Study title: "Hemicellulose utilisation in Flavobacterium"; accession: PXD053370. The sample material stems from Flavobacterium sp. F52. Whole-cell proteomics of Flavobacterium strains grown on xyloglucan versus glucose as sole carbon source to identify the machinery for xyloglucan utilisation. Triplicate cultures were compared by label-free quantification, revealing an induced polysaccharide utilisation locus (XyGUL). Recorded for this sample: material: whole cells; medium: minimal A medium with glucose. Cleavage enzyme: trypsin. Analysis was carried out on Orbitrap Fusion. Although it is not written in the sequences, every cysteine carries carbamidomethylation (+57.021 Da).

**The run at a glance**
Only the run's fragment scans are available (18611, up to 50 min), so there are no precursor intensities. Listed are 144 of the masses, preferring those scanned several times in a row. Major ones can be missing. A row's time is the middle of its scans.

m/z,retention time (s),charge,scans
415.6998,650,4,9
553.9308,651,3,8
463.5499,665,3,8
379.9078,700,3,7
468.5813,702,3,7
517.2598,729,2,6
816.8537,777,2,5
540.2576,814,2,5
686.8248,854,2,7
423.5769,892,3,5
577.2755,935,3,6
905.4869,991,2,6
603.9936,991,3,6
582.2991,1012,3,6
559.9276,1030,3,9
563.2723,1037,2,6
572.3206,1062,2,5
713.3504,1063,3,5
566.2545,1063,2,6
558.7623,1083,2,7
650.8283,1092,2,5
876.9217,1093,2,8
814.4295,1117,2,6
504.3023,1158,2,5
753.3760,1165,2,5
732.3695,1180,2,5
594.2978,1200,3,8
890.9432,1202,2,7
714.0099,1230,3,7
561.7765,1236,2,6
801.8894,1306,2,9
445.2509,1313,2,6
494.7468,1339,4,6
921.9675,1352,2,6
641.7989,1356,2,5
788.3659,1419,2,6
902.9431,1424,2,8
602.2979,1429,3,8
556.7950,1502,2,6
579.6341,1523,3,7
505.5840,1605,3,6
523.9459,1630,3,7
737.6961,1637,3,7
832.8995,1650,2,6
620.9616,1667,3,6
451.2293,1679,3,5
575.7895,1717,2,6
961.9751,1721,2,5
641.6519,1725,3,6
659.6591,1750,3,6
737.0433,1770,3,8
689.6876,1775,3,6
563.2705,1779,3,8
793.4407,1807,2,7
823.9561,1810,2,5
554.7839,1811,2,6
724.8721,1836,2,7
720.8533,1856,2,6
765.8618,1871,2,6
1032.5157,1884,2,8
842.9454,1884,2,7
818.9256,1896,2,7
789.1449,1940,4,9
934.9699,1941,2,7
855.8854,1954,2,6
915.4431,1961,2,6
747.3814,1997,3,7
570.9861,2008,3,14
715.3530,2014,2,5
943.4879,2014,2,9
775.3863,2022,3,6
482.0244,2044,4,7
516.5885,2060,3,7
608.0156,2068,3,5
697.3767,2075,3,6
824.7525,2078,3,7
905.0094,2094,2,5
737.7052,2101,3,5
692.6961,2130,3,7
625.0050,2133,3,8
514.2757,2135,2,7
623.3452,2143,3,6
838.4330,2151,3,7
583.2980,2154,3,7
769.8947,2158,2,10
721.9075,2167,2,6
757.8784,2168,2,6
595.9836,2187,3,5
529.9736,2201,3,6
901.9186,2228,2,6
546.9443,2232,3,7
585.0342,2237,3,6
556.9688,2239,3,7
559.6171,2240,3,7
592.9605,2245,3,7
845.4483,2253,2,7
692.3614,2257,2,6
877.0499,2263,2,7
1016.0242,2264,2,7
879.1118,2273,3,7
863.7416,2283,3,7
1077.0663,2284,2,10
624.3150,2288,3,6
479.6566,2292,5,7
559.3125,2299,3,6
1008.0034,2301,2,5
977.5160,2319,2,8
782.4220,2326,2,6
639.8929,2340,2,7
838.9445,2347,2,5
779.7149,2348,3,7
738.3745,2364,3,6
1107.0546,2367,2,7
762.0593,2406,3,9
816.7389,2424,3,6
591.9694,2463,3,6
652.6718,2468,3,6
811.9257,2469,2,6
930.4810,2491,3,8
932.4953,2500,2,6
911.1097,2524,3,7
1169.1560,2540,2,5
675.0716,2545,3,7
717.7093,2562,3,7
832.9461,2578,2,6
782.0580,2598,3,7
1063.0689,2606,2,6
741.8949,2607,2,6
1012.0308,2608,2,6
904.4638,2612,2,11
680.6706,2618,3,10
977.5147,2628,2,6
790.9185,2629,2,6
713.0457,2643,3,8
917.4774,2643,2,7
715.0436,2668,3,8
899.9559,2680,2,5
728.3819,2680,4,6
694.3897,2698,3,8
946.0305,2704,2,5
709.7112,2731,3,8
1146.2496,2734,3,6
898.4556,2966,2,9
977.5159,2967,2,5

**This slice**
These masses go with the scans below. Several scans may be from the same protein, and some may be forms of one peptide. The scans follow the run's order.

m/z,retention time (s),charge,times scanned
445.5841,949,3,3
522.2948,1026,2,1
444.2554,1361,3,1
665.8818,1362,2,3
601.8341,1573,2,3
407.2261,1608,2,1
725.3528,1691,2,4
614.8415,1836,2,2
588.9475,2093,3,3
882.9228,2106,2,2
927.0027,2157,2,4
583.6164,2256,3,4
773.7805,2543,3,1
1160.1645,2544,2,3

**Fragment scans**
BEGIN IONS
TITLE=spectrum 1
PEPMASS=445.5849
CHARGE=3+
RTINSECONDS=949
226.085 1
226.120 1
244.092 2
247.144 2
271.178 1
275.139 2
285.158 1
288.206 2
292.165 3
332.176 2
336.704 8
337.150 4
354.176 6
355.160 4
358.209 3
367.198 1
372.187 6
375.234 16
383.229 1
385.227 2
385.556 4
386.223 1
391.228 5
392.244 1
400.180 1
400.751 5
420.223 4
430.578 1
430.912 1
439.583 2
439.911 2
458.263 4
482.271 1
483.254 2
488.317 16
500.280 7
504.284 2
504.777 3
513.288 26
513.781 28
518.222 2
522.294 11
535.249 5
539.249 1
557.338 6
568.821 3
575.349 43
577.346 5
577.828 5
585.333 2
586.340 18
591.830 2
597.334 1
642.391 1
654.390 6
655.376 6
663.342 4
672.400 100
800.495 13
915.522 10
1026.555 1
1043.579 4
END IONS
Call: YKQDKPSLSLR
Assignment confidence: secure, 99%
Protein: Iron complex outermembrane recepter protein (SAMN02927916_2387, A0ABY0LU57, Flavobacterium anhuiense)
Fragment assignments: y6 672.40; y5 575.35; y9-NH3++ 513.78; y9-H2O++ 513.29; y10++ 586.34; y3 375.23; y4 488.32; y7 800.50; y9++ 522.29; y8 915.52; y6++ 336.70; internal-KQDK 500.28; y6-NH3 655.38; b6-NH3++ 372.19; y6-H2O 654.39; y5-H2O 557.34; y10-NH3++ 577.83; y10+++ 391.23; y7++ 400.75; b4 535.25; y9 1043.58; b3 420.22; b5 663.34; y8++ 458.26; b2 292.17; y3-NH3 358.21; precursor-NH3+++ 439.91; b2-NH3 275.14; precursor-H2O+++ 439.58; b4-NH3 518.22; internal-QD 244.09; b5++ 332.18; y9-NH3 1026.56; y2-NH3 271.18

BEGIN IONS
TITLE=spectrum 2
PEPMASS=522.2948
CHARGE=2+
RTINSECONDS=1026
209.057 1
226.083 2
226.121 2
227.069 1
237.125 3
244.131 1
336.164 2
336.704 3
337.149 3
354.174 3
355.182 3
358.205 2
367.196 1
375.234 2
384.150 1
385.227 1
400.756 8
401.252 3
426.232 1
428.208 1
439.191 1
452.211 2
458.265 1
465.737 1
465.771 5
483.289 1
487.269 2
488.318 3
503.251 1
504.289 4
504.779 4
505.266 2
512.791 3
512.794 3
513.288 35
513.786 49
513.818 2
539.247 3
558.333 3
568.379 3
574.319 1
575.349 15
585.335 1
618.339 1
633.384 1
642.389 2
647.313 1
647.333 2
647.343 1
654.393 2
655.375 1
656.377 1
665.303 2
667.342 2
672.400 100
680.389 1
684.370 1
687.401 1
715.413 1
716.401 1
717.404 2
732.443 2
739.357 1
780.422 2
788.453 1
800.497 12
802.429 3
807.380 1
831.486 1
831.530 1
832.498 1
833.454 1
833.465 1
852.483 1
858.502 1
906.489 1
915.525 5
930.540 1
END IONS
Against scan 1, this peptide measures about 291.16 Da lighter. Recurring here: scan 1's y4, y5, y6, y6++, y7, y7++, y8 and y8++.
Call: QDKPSLSLR
Assignment confidence: secure, 99%
Protein: Iron complex outermembrane recepter protein (SAMN02927916_2387, A0ABY0LU57, Flavobacterium anhuiense)
Fragment assignments: y6 672.40; precursor-NH3++ 513.79; precursor-H2O++ 513.29; y5 575.35; y7 800.50; y7++ 400.76; y8 915.53; b3-H2O 354.17; y6++ 336.70; b5-NH3 539.25; y4 488.32; y3-NH3 358.21; b2-H2O 226.08; y6-H2O 654.39; b4-NH3 452.21; y3 375.23; b7-NH3 739.36; b8-H2O++ 426.23; b2-NH3 227.07; y8++ 458.27; y6-NH3 655.38

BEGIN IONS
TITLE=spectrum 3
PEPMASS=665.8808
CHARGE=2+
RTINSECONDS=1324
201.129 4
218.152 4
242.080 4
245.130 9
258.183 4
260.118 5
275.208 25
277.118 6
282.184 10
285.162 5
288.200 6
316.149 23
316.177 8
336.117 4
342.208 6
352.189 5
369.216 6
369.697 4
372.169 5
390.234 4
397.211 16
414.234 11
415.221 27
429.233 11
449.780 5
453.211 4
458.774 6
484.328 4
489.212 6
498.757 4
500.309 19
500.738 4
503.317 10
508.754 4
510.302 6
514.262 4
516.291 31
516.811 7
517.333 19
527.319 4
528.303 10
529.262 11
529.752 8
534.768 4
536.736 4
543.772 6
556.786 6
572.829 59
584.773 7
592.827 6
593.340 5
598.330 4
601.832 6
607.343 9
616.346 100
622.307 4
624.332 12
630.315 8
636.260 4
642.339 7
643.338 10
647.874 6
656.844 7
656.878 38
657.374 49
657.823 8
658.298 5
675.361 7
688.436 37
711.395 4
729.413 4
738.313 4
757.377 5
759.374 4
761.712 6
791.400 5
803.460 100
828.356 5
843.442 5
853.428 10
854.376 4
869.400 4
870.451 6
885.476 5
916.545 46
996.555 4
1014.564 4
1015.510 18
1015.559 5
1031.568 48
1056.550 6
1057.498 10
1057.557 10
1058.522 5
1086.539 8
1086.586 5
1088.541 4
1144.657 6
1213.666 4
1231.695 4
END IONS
Call: VSLDLDGKLDKK
Assignment confidence: secure, 99%
Protein: Iron complex outermembrane recepter protein (SAMN02927916_2387, A0ABY0LU57, Flavobacterium anhuiense)
Fragment assignments: y7 803.46; y11++ 616.35; y10++ 572.83; precursor-NH3++ 657.37; y9 1031.57; y8 916.55; precursor-H2O++ 656.88; y6 688.44; y9++ 516.29; b4 415.22; y2 275.21; internal-SLD 316.15; a5 500.31; b4-H2O 397.21; internal-SLDL 429.23; internal-LDGK 414.23; b6 643.34; y4 503.32; b5 528.30; b3-H2O 282.18; y11-H2O++ 607.34; b10 1056.55; b5-H2O 510.30; b11++ 592.83; y10 1144.66; y8++ 458.77; y8-H2O++ 449.78; y9-NH3 1014.56; y2-NH3 258.18; y11-H2O 1213.67; y3 390.23; y11 1231.70

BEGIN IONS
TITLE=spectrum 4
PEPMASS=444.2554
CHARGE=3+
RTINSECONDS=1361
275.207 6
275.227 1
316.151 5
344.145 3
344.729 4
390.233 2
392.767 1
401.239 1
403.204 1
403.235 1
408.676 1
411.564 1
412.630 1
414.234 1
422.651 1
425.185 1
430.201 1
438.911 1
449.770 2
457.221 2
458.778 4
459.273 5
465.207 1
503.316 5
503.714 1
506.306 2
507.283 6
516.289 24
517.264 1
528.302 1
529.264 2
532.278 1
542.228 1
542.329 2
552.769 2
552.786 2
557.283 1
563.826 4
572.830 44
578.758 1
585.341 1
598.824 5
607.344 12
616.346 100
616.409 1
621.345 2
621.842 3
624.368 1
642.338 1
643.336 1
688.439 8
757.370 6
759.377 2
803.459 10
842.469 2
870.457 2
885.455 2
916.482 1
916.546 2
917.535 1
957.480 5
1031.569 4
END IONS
Same neutral mass as scan 3, in a different charge state. Shared peaks include that scan's y6, y7, y8, y8++, y9, y9++, y10++ and y11++.
Call: VSLDLDGKLDKK
Assignment confidence: secure, 99%
Protein: Iron complex outermembrane recepter protein (SAMN02927916_2387, A0ABY0LU57, Flavobacterium anhuiense)
Fragment assignments: y11++ 616.35; y10++ 572.83; y9++ 516.29; y11-H2O++ 607.34; y7 803.46; y6 688.44; y9-H2O++ 507.28; y2 275.21; y4 503.32; internal-SLD 316.15; y9 1031.57; y8++ 458.78; y10-H2O++ 563.83; internal-DLD 344.15; y8 916.55; y8-H2O++ 449.77; y3 390.23; b6 643.34; internal-LDGK 414.23; b5 528.30

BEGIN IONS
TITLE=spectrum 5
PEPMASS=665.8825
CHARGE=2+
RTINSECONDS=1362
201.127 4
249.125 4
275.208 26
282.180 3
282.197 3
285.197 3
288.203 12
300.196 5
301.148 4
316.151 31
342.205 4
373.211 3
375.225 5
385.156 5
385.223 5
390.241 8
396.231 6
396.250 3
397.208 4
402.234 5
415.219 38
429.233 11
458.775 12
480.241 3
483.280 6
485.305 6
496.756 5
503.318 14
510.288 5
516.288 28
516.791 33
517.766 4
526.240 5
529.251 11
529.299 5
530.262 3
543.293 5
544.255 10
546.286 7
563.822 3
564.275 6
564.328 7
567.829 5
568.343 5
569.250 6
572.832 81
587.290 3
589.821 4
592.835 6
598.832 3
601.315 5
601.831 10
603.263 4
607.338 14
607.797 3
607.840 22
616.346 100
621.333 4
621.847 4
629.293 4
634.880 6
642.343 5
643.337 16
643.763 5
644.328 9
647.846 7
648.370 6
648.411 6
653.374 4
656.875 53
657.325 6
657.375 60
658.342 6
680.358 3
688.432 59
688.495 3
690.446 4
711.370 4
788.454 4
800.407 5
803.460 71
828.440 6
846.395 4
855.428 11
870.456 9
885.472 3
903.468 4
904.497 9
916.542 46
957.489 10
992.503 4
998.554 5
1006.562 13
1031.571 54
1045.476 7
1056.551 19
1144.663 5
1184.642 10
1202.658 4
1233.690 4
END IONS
Same precursor as scan 3. Recurring here: that scan's y7, y8, y8++, y9, y9++, y10, y10++ and y11++.
Call: VSLDLDGKLDKK
Assignment confidence: secure, 99%
Protein: Iron complex outermembrane recepter protein (SAMN02927916_2387, A0ABY0LU57, Flavobacterium anhuiense)
Fragment assignments: y11++ 616.35; y10++ 572.83; y7 803.46; precursor-NH3++ 657.38; y6 688.43; y9 1031.57; precursor-H2O++ 656.88; y8 916.54; b4 415.22; y9++ 13C 516.79; internal-SLD 316.15; y9++ 516.29; y2 275.21; y11-NH3++ 607.84; b10 1056.55; b6 643.34; y11-H2O++ 607.34; y4 503.32; y8++ 458.78; internal-SLDL 429.23; b11 1184.64; y3 390.24; b11++ 592.84; b8 828.44; y4-H2O 485.31; b3 300.20; y7++ 402.23; b5-H2O 510.29; y10 1144.66; internal-DGK 301.15; b4-H2O 397.21; y10-H2O++ 563.82; y3-NH3 373.21; b3-H2O 282.18

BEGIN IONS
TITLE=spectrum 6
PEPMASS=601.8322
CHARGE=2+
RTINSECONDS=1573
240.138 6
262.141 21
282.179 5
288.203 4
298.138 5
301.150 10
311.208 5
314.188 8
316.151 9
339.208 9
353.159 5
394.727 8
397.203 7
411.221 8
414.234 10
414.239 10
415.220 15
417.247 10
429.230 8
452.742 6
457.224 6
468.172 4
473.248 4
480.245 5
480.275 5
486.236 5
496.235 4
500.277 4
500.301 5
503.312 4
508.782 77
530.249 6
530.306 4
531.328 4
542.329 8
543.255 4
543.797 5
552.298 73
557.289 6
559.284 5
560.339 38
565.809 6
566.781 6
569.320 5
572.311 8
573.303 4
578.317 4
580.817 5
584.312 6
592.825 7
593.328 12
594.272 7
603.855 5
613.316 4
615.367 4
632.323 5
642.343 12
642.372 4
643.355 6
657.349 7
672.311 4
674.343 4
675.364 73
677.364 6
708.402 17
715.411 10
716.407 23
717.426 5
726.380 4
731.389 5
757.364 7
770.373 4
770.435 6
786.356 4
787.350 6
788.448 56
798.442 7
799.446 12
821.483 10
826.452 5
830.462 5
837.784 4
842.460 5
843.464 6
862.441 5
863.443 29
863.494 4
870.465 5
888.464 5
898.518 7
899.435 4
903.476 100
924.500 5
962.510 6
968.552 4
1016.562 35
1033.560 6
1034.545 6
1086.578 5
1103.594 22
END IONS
Relative to scan 4, the neutral mass is about 128.09 Da lighter. Moved by the same mass, divided by the ion's charge: scan 4's y3 to 262.14 (y2 here), y6 to 560.34 (y5 here), y7 to 675.36 (y6 here), y8 to 788.45 (y7 here), y8++ to 394.73 (y7++ here).
Call: VSLDLDGKLDK
Assignment confidence: secure, 99%
Protein: Iron complex outermembrane recepter protein (SAMN02927916_2387, A0ABY0LU57, Flavobacterium anhuiense)
Fragment assignments: y8 903.48; y9++ 508.78; y6 675.36; y10++ 552.30; y7 788.45; y5 560.34; y9 1016.56; y10 1103.59; y2 262.14; b4 415.22; precursor-NH3++ 593.33; internal-DGK 301.15; internal-LDGK 414.23; internal-SLD 316.15; y7++ 394.73; y5-H2O 542.33; internal-SLDL 429.23; b4-H2O 397.20; precursor-H2O++ 592.83; y6-H2O 657.35; y7-H2O 770.44; b3-H2O 282.18; y10-NH3 1086.58; b9-NH3 924.50; internal-SLD-H2O 298.14; y9-NH3++ 500.28; y4 503.31

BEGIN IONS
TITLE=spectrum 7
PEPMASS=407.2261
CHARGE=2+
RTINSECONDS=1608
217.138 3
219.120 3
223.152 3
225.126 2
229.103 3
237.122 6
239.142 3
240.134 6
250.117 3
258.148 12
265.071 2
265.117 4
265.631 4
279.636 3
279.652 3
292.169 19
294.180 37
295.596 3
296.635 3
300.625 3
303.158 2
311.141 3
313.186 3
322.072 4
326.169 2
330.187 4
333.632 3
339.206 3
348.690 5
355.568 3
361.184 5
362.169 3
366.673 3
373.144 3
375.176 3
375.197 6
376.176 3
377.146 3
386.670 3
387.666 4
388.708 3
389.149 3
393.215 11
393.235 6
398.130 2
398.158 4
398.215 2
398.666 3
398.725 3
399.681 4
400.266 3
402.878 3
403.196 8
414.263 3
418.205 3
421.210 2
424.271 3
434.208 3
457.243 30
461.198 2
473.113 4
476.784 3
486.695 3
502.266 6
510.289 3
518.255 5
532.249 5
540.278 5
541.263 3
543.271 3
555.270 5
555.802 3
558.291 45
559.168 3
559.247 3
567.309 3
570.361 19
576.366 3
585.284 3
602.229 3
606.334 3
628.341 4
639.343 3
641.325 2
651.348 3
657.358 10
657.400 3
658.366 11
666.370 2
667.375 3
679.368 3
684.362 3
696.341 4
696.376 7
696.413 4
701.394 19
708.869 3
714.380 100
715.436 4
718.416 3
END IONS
Call: VGVTYKF
Assignment confidence: secure, 99%
Protein: Iron complex outermembrane recepter protein (SAMN02927916_2387, A0ABY0LU57, Flavobacterium anhuiense)
Fragment assignments: y6 714.38; y4 558.29; y2 294.18; y3 457.24; internal-TYK 393.22; y5 657.36; y6-H2O 696.38; b5-H2O 502.27; internal-TY-CO 237.12; y4-H2O 540.28; y6-H2O++ 348.69; internal-TY 265.12; y5-H2O 639.34; y4-NH3 541.26; b4-H2O 339.21; y4++ 279.65; internal-GVTY 421.21

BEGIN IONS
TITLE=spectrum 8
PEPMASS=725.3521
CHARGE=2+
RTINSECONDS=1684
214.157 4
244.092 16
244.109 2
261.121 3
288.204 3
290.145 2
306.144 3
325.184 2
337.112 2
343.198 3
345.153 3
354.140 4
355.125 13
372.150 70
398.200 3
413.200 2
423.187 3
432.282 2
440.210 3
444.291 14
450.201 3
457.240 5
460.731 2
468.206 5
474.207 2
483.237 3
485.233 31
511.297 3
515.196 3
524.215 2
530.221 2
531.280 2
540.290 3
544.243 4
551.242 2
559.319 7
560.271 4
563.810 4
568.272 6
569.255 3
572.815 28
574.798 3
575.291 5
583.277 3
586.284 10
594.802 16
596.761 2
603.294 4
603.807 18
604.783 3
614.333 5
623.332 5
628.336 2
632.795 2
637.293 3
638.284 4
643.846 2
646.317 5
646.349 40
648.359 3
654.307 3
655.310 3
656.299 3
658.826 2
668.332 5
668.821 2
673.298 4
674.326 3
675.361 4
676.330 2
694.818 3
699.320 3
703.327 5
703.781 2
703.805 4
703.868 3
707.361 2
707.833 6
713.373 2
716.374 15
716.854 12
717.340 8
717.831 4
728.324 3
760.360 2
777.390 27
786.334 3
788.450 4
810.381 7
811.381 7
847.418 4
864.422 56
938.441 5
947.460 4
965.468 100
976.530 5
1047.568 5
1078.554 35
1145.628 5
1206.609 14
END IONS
Call: DQQITSMSDGVIR
Assignment confidence: secure, 99%
Protein: Iron complex outermembrane recepter protein (SAMN02927916_2387, A0ABY0LU57, Flavobacterium anhuiense)
Fragment assignments: y9 965.47; b3 372.15; y8 864.42; y6 646.35; y10 1078.55; b4 485.23; y7 777.39; y11++ 603.81; y11-H2O++ 594.80; b2 244.09; y11 1206.61; y4 444.29; b3-NH3 355.13; b5 586.28; y5 559.32; b5-H2O 568.27; b4-NH3 468.21; a4 457.24; y9-H2O 947.46; b3-H2O 354.14; b5-NH3 569.26; b6-H2O 655.31; b7-H2O 786.33; internal-QIT 343.20; y2 288.20; y9++ 483.24; internal-QIT-H2O 325.18; y7-NH3 760.36; y12-H2O++ 658.83; y6-H2O 628.34

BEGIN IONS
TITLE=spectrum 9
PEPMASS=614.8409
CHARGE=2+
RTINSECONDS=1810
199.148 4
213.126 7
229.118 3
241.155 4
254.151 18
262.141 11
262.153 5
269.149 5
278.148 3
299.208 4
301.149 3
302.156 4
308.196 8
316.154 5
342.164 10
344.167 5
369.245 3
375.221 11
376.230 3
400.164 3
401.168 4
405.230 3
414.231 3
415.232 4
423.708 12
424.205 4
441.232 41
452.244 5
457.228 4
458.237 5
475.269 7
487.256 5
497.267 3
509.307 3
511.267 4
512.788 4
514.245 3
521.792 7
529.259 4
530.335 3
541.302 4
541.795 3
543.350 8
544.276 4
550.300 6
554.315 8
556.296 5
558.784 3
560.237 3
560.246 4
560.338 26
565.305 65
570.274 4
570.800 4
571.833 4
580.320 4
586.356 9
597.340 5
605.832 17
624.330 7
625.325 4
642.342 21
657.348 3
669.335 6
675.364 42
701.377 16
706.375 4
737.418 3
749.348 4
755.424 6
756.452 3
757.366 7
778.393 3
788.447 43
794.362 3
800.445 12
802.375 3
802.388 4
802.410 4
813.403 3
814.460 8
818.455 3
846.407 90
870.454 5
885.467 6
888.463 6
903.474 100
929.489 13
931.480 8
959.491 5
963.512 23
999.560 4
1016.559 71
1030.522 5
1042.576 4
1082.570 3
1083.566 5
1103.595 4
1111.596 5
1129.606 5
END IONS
Call: unidentified

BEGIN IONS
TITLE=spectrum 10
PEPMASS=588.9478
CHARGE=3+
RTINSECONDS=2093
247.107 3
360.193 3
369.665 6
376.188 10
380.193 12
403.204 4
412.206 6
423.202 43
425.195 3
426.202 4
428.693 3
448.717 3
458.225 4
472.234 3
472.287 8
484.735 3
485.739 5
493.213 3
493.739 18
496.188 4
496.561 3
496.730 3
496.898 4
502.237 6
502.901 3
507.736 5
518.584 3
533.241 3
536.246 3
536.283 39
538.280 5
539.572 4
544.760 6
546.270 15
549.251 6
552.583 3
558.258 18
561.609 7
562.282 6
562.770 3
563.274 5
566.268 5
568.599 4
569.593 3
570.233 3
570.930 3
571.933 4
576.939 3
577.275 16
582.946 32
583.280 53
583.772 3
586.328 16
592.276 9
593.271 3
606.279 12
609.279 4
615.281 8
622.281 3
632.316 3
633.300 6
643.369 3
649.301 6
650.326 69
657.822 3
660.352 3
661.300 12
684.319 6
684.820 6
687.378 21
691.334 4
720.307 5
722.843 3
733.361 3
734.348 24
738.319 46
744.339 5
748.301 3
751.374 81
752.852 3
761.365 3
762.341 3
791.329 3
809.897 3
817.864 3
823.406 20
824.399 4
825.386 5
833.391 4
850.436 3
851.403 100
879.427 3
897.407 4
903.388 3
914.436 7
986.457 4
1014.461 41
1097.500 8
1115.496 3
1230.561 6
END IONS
Call: LEHWGDLYTNITM[Oxidation]R
Assignment confidence: secure, 99%
Protein: Iron complex outermembrane recepter protein (SAMN02927916_2387, A0ABY0LU57, Flavobacterium anhuiense)
Fragment assignments: b7 851.40; y6 751.37; y5 650.33; precursor-NH3+++ 583.28; b6 738.32; y3 423.20; b8 1014.46; y4 536.28; precursor-H2O+++ 582.95; y6-NH3 734.35; y6-CH4SO 687.38; a7 823.41; b9++ 558.26; y5-CH4SO 586.33; b10-H2O++ 606.28; b3 380.19; y6++ 376.19; y4-CH4SO 472.29; b9-H2O 1097.50; b10++ 615.28; y7 914.44; y5-NH3 633.30; b9-H2O++ 549.25; y11-NH3++ 684.82; y11-H2O++ 684.32; b6++ 369.67; b6-H2O 720.31; b8++ 507.74; b4 566.27; internal-HWGD 496.19; b7-H2O 833.39; b7++ 426.20; y7-NH3 897.41; y12-H2O++ 752.85; y9-H2O++ 562.77; y5-H2O 632.32; b9 1115.50; y6-H2O 733.36; y7-H2O++ 448.72; y13-NH3++ 817.86; y7-CH4SO 850.44

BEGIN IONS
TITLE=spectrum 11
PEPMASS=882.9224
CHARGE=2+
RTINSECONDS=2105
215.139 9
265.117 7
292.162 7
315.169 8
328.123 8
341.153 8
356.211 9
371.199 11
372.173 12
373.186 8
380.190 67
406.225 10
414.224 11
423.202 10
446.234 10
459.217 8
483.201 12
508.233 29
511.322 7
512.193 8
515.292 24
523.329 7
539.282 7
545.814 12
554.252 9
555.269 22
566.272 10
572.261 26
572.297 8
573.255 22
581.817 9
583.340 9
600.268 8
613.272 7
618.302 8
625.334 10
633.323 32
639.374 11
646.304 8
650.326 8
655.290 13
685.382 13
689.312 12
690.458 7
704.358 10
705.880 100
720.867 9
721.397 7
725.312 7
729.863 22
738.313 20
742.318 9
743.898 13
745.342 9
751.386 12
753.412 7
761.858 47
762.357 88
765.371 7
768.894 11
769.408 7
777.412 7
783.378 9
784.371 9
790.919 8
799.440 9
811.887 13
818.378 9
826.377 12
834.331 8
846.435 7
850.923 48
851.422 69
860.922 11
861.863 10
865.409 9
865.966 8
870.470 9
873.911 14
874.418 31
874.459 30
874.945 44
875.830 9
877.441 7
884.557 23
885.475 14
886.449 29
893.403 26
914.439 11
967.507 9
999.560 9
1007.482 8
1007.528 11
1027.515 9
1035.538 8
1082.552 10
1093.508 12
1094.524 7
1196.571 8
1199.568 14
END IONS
The same neutral mass as scan 10, in a different charge state and at about the same time. The peaks in common include scan 10's b3, b4, b6, y3, y5, y6 and y7.
Call: LEHWGDLYTNITM[Oxidation]R
Assignment confidence: secure, 99%
Protein: Iron complex outermembrane recepter protein (SAMN02927916_2387, A0ABY0LU57, Flavobacterium anhuiense)
Fragment assignments: precursor-CH4SO++ 13C 851.42; b3 380.19; precursor-CH4SO++ 850.92; y12++ 761.86; precursor-NH3++ 874.42; b6 738.31; precursor-H2O++ 873.91; y10 1199.57; y6 751.39; y13++ 826.38; y7 914.44; y3 423.20; b4 566.27; a2 215.14; y8 1027.52; y5 650.33

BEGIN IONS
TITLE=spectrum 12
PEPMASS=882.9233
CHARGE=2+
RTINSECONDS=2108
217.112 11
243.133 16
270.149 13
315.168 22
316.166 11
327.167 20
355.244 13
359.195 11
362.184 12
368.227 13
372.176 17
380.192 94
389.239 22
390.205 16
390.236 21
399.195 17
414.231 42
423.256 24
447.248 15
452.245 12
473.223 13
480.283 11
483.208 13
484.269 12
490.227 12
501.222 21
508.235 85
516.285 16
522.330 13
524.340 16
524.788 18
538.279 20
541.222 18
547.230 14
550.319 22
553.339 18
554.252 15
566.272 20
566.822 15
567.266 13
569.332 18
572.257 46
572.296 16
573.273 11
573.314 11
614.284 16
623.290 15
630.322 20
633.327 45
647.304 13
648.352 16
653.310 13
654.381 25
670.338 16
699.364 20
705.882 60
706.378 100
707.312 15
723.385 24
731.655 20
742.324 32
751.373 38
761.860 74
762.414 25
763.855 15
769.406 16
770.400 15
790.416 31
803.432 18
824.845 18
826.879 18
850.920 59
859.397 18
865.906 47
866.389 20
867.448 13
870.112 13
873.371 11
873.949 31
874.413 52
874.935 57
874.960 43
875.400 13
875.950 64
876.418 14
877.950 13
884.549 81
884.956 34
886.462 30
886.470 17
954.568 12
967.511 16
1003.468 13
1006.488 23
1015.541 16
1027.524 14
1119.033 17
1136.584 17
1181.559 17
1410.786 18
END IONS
The same precursor as scan 11 and at about the same time. Shared peaks include scan 11's b3, b4, y6, y8 and y12++.
Call: LEHWGDLYTNITM[Oxidation]R
Assignment confidence: probable, 90%
Protein: Iron complex outermembrane recepter protein (SAMN02927916_2387, A0ABY0LU57, Flavobacterium anhuiense)
Fragment assignments: b3 380.19; y12++ 761.86; precursor-CH4SO++ 850.92; precursor-NH3++ 874.41; y6 751.37; b4 566.27; a4 538.28; y10-H2O 1181.56; b2 243.13; b5 623.29; y8 1027.52; b3-H2O 362.18
Likely co-fragmented peptide: EIEEATSLEMPM[Oxidation]LEK, 2+, precursor 883.41. Ions: b3 372.18; y3 389.24; b5 572.26; y5 633.33; y8 1006.49

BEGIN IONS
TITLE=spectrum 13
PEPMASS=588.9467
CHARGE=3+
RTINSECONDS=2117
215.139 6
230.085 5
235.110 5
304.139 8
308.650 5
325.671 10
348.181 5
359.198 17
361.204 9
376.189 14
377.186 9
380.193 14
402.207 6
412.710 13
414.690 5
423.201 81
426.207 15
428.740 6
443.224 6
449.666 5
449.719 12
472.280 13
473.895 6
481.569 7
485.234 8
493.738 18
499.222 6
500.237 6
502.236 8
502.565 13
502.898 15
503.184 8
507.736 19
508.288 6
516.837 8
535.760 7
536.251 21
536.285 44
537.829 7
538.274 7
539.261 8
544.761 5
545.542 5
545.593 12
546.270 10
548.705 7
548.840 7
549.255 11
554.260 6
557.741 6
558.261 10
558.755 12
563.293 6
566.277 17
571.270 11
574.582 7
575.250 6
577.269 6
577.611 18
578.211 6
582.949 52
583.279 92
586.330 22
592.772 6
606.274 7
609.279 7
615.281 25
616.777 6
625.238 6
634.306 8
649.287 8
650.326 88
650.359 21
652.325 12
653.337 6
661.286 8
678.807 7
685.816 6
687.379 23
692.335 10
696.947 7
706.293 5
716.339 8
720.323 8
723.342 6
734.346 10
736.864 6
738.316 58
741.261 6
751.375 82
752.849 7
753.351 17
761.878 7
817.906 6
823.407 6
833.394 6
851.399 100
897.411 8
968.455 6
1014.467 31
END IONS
The same precursor as scan 10 and at about the same time. Recurring here: scan 10's b8++, b9++, b10++, y3, y4, y5, y6 and y6++.
Call: LEHWGDLYTNITM[Oxidation]R
Assignment confidence: secure, 99%
Protein: Iron complex outermembrane recepter protein (SAMN02927916_2387, A0ABY0LU57, Flavobacterium anhuiense)
Fragment assignments: b7 851.40; precursor-NH3+++ 583.28; y5 650.33; y6 751.38; y3 423.20; b6 738.32; precursor-H2O+++ 582.95; y4 536.29; b8 1014.47; b10++ 615.28; y6-CH4SO 687.38; y5-CH4SO 586.33; b8++ 507.74; y12-NH3++ 753.35; b4 566.28; b7++ 426.21; b3 380.19; y6++ 376.19; b9-H2O++ 549.26; y5++ 325.67; b9++ 558.26; y6-NH3 734.35; y7-NH3 897.41; a4 538.27; b10-H2O++ 606.27; y12-H2O++ 752.85; a7 823.41; a2 215.14; b7-H2O 833.39

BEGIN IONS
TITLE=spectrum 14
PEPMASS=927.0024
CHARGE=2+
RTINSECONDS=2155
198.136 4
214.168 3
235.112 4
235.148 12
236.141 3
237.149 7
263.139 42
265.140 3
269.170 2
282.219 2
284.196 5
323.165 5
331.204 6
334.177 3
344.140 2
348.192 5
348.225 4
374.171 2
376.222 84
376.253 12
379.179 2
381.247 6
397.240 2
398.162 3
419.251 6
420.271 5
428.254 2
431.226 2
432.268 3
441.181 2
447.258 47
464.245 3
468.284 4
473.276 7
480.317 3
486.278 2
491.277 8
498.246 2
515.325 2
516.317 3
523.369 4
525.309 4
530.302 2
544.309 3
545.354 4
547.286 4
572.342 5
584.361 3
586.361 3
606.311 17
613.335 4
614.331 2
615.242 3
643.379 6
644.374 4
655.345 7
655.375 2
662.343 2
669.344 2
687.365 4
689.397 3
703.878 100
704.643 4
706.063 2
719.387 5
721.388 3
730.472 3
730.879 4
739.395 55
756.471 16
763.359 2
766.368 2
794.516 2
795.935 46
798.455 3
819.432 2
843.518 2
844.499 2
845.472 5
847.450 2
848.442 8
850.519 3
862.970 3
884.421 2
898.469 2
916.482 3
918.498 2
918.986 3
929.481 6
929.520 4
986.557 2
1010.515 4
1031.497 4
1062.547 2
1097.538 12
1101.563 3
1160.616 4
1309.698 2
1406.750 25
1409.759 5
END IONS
Call: YVIAPVISYQIDDKTK
Assignment confidence: secure, 99%
Protein: Iron complex outermembrane recepter protein (SAMN02927916_2387, A0ABY0LU57, Flavobacterium anhuiense)
Fragment assignments: y12++ 703.88; b3 376.22; y13++ 739.40; b4 447.26; y14++ 795.94; b2 263.14; y12 1406.75; y5 606.31; b7 756.47; a2 235.15; y9 1097.54; y3 376.25; y4 491.28; y4-H2O 473.28; y11++ 655.35; internal-VIAP 381.25; b6 643.38; y6 719.39; y15++ 845.47; internal-VIA 284.20; y13-NH3++ 730.88; y8 1010.52; a3 348.23; a5 516.32; b5 544.31; internal-PVIS 397.24; y7 847.45; precursor-NH3++ 918.50; y11 1309.70

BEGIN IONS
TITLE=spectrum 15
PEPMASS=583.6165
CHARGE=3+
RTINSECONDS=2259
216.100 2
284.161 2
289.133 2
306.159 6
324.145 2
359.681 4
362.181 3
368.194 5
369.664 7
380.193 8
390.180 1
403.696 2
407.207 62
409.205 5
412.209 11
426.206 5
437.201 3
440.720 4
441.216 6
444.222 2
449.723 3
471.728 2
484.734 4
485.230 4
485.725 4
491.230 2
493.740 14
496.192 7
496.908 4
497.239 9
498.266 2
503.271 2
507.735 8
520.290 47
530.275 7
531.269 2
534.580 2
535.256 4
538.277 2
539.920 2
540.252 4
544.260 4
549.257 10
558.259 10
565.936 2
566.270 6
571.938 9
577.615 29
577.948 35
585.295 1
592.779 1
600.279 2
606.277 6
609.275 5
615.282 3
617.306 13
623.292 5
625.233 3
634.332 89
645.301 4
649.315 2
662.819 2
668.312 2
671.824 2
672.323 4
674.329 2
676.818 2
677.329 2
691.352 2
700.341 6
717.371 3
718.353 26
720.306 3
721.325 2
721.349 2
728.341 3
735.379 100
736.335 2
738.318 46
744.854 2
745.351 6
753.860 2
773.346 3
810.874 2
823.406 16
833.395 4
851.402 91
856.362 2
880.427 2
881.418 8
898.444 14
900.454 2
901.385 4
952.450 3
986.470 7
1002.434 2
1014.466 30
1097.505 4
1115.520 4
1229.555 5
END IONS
Against scan 13, this peptide measures about 15.99 Da lighter. The peaks in common include scan 13's b4, b6, b7, b7++, b8, b8++, b9++ and b10++. Shifted by that mass, divided by the ion's charge: scan 13's y3 to 407.21, y4 to 520.29, y5 to 634.33, y6 to 735.38, y6++ to 368.19.
Call: LEHWGDLYTNITMR
Assignment confidence: secure, 99%
Protein: Iron complex outermembrane recepter protein (SAMN02927916_2387, A0ABY0LU57, Flavobacterium anhuiense)
Fragment assignments: y6 735.38; b7 851.40; y5 634.33; y3 407.21; y4 520.29; b6 738.32; precursor-NH3+++ 577.95; b8 1014.47; precursor-H2O+++ 577.62; y6-NH3 718.35; a7 823.41; y7 898.44; y5-NH3 617.31; b9-H2O++ 549.26; b9++ 558.26; b8++ 507.74; y7-NH3 881.42; b3 380.19; a8 986.47; b6++ 369.66; internal-HWGD 496.19; y2 306.16; b10-H2O++ 606.28; b4 566.27; y12-NH3++ 745.35; y7-NH3++ 441.22; y6++ 368.19; b10 1229.56; b7++ 426.21; b5 623.29; b9 1115.52; y7-H2O++ 440.72; b7-H2O 833.40; y6-NH3++ 359.68; b9-H2O 1097.51; b10++ 615.28; b6-H2O 720.31; y7++ 449.72; b3-H2O 362.18; y6-H2O 717.37; b11-H2O++ 662.82; y2-NH3 289.13; a4 538.28; internal-HW 324.15; y7-H2O 880.43; y12++ 753.86; y11-NH3++ 676.82; b11++ 671.82; y12-H2O++ 744.85; y3-NH3 390.18

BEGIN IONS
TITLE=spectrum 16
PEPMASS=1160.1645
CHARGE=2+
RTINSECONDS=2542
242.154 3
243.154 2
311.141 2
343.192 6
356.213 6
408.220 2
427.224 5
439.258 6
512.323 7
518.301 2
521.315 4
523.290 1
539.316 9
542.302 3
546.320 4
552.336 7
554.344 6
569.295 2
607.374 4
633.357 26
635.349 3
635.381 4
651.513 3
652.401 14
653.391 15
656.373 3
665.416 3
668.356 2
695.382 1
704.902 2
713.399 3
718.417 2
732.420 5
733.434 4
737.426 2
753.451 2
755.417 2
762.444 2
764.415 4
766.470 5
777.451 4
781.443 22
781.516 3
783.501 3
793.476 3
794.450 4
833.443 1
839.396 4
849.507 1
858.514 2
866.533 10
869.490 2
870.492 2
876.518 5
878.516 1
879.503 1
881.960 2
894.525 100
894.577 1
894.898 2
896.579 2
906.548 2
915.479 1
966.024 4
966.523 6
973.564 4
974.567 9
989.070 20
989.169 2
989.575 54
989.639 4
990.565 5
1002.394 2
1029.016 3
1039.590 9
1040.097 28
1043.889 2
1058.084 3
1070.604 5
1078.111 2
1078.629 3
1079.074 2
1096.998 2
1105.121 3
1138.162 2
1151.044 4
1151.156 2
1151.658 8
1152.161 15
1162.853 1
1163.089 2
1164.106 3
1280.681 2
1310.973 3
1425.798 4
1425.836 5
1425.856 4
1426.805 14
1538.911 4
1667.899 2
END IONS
Call: LQTPVLEIPQNIQIVSGQTLK
Assignment confidence: secure, 99%
Protein: Iron complex outermembrane recepter protein (SAMN02927916_2387, A0ABY0LU57, Flavobacterium anhuiense)
Fragment assignments: b8 894.53; y6 633.36; b7 781.44; y18++ 989.07; precursor-NH3++ 13C 1152.16; b6 652.40; a8 866.53; y19++ 1039.59; b5 539.32; precursor-NH3++ 1151.66; internal-PVLEI 552.34; internal-LEI 356.21; b3 343.19; b8-H2O 876.52; y7 732.42; b7-NH3 764.42; y5 546.32; y13 1425.80; b6-NH3 635.38; y9 973.56; y13++ 713.40; y12-NH3++ 656.37; a7 753.45; precursor-H2O++ 1151.16

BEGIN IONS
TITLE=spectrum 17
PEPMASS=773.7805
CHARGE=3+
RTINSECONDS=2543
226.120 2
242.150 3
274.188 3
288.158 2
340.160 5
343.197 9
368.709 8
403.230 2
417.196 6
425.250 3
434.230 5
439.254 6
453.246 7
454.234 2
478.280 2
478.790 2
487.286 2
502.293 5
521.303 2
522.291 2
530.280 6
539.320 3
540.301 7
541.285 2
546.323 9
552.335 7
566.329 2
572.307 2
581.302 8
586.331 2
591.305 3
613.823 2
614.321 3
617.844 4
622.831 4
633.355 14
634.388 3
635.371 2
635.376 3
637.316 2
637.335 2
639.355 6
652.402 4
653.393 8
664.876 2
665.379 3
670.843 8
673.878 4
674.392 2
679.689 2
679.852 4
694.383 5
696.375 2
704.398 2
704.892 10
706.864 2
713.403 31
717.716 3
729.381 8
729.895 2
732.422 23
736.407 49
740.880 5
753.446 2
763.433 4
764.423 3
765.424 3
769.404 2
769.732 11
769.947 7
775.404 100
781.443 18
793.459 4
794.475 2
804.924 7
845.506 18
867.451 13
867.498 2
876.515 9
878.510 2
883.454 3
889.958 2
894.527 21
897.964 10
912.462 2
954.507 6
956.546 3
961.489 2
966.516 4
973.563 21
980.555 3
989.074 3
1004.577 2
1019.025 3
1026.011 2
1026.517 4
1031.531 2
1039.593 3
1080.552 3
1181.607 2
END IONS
Same neutral mass as scan 16, at another charge and at about the same time. The peaks in common include that scan's b8, y5, y6, y7, y9, y13++, y18++ and y19++.
Call: LQTPVLEIPQNIQIVSGQTLK
Assignment confidence: secure, 99%
Protein: Iron complex outermembrane recepter protein (SAMN02927916_2387, A0ABY0LU57, Flavobacterium anhuiense)
Fragment assignments: y13++ 713.40; y7 732.42; y9 973.56; b8 894.53; y8 845.51; b7 781.44; y6 633.36; y13-NH3++ 704.89; b3 343.20; y5 546.32; b8-H2O 876.52; internal-PQNIQ 581.30; y14++ 769.95; internal-PVLEI 552.34; internal-IPQN 453.25; internal-PVLE 439.25; internal-PQN 340.16; internal-PQNIQI 694.38; b7-H2O 763.43; b6 652.40; b6-NH3 635.38; y9-NH3 956.55; b5 539.32; b2 242.15; y19++ 1039.59; y18++ 989.07; y18-NH3++ 980.56; b6-H2O 634.39; b7-NH3 764.42; y9++ 487.29; y9-H2O++ 478.28; a7 753.45; y12++ 664.88; b5-NH3 522.29; b5-H2O 521.30; y13-H2O++ 704.40

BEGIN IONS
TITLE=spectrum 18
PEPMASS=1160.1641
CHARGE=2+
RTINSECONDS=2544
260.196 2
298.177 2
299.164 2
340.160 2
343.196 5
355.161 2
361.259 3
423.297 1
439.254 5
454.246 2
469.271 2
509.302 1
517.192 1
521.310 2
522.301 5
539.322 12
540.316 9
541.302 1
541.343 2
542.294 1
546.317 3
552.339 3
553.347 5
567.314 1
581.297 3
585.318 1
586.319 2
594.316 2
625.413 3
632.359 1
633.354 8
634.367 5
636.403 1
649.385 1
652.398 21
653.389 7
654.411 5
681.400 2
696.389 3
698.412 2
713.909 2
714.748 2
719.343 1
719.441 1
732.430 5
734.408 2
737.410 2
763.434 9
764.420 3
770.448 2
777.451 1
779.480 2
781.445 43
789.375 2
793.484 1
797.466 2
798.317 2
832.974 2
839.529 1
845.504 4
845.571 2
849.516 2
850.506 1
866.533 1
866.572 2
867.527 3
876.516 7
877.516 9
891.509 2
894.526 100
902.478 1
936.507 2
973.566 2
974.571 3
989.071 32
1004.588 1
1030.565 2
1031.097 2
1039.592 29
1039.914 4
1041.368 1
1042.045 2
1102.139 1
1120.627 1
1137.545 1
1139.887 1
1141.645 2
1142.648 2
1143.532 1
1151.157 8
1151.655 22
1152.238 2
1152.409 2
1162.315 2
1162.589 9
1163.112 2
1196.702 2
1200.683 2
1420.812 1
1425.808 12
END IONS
Same precursor as scan 16 and at about the same time. Shared peaks include scan 16's b8, y5, y6, y7, y9, y13, y18++ and y19++.
Call: LQTPVLEIPQNIQIVSGQTLK
Assignment confidence: secure, 99%
Protein: Iron complex outermembrane recepter protein (SAMN02927916_2387, A0ABY0LU57, Flavobacterium anhuiense)
Fragment assignments: b8 894.53; b7 781.45; y18++ 989.07; y19++ 1039.59; precursor-NH3++ 1151.66; b6 652.40; b5 539.32; y13 1425.81; b7-H2O 763.43; precursor-H2O++ 1151.16; y6 633.35; b8-H2O 876.52; y7 732.43; b3 343.20; internal-PVLE 439.25; y8 845.50; b7-NH3 764.42; y9 13C 974.57; y5 546.32; internal-PVLEI 552.34; y9 973.57; b5-H2O 521.31; internal-TPV 298.18; y2 260.20; internal-PQN 340.16; y11 1200.68; a8 866.53

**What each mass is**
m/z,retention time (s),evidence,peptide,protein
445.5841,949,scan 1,YKQDKPSLSLR,Iron complex outermembrane recepter protein (A0ABY0LU57)
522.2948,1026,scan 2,QDKPSLSLR,Iron complex outermembrane recepter protein (A0ABY0LU57)
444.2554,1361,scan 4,VSLDLDGKLDKK,Iron complex outermembrane recepter protein (A0ABY0LU57)
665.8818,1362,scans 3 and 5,VSLDLDGKLDKK,Iron complex outermembrane recepter protein (A0ABY0LU57)
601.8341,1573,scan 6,VSLDLDGKLDK,Iron complex outermembrane recepter protein (A0ABY0LU57)
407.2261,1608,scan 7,VGVTYKF,Iron complex outermembrane recepter protein (A0ABY0LU57)
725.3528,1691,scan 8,DQQITSMSDGVIR,Iron complex outermembrane recepter protein (A0ABY0LU57)
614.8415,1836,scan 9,unknown,-
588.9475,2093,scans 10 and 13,LEHWGDLYTNITM[Oxidation]R,Iron complex outermembrane recepter protein (A0ABY0LU57)
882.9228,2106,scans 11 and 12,LEHWGDLYTNITM[Oxidation]R,Iron complex outermembrane recepter protein (A0ABY0LU57)
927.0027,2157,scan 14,YVIAPVISYQIDDKTK,Iron complex outermembrane recepter protein (A0ABY0LU57)
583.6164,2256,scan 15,LEHWGDLYTNITMR,Iron complex outermembrane recepter protein (A0ABY0LU57)
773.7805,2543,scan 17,LQTPVLEIPQNIQIVSGQTLK,Iron complex outermembrane recepter protein (A0ABY0LU57)
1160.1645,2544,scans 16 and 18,LQTPVLEIPQNIQIVSGQTLK,Iron complex outermembrane recepter protein (A0ABY0LU57)

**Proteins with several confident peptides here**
- Scans 1, 2, 3, 4, 5, 6, 7, 8, 10, 11, 12, 13, 14, 15, 16, 17 and 18: 9 peptides of Iron complex outermembrane recepter protein (SAMN02927916_2387, A0ABY0LU57, Flavobacterium anhuiense). These scans cover residues 120-164, 172-185, 263-274, 300-315 and 806-812 of its 812 residues.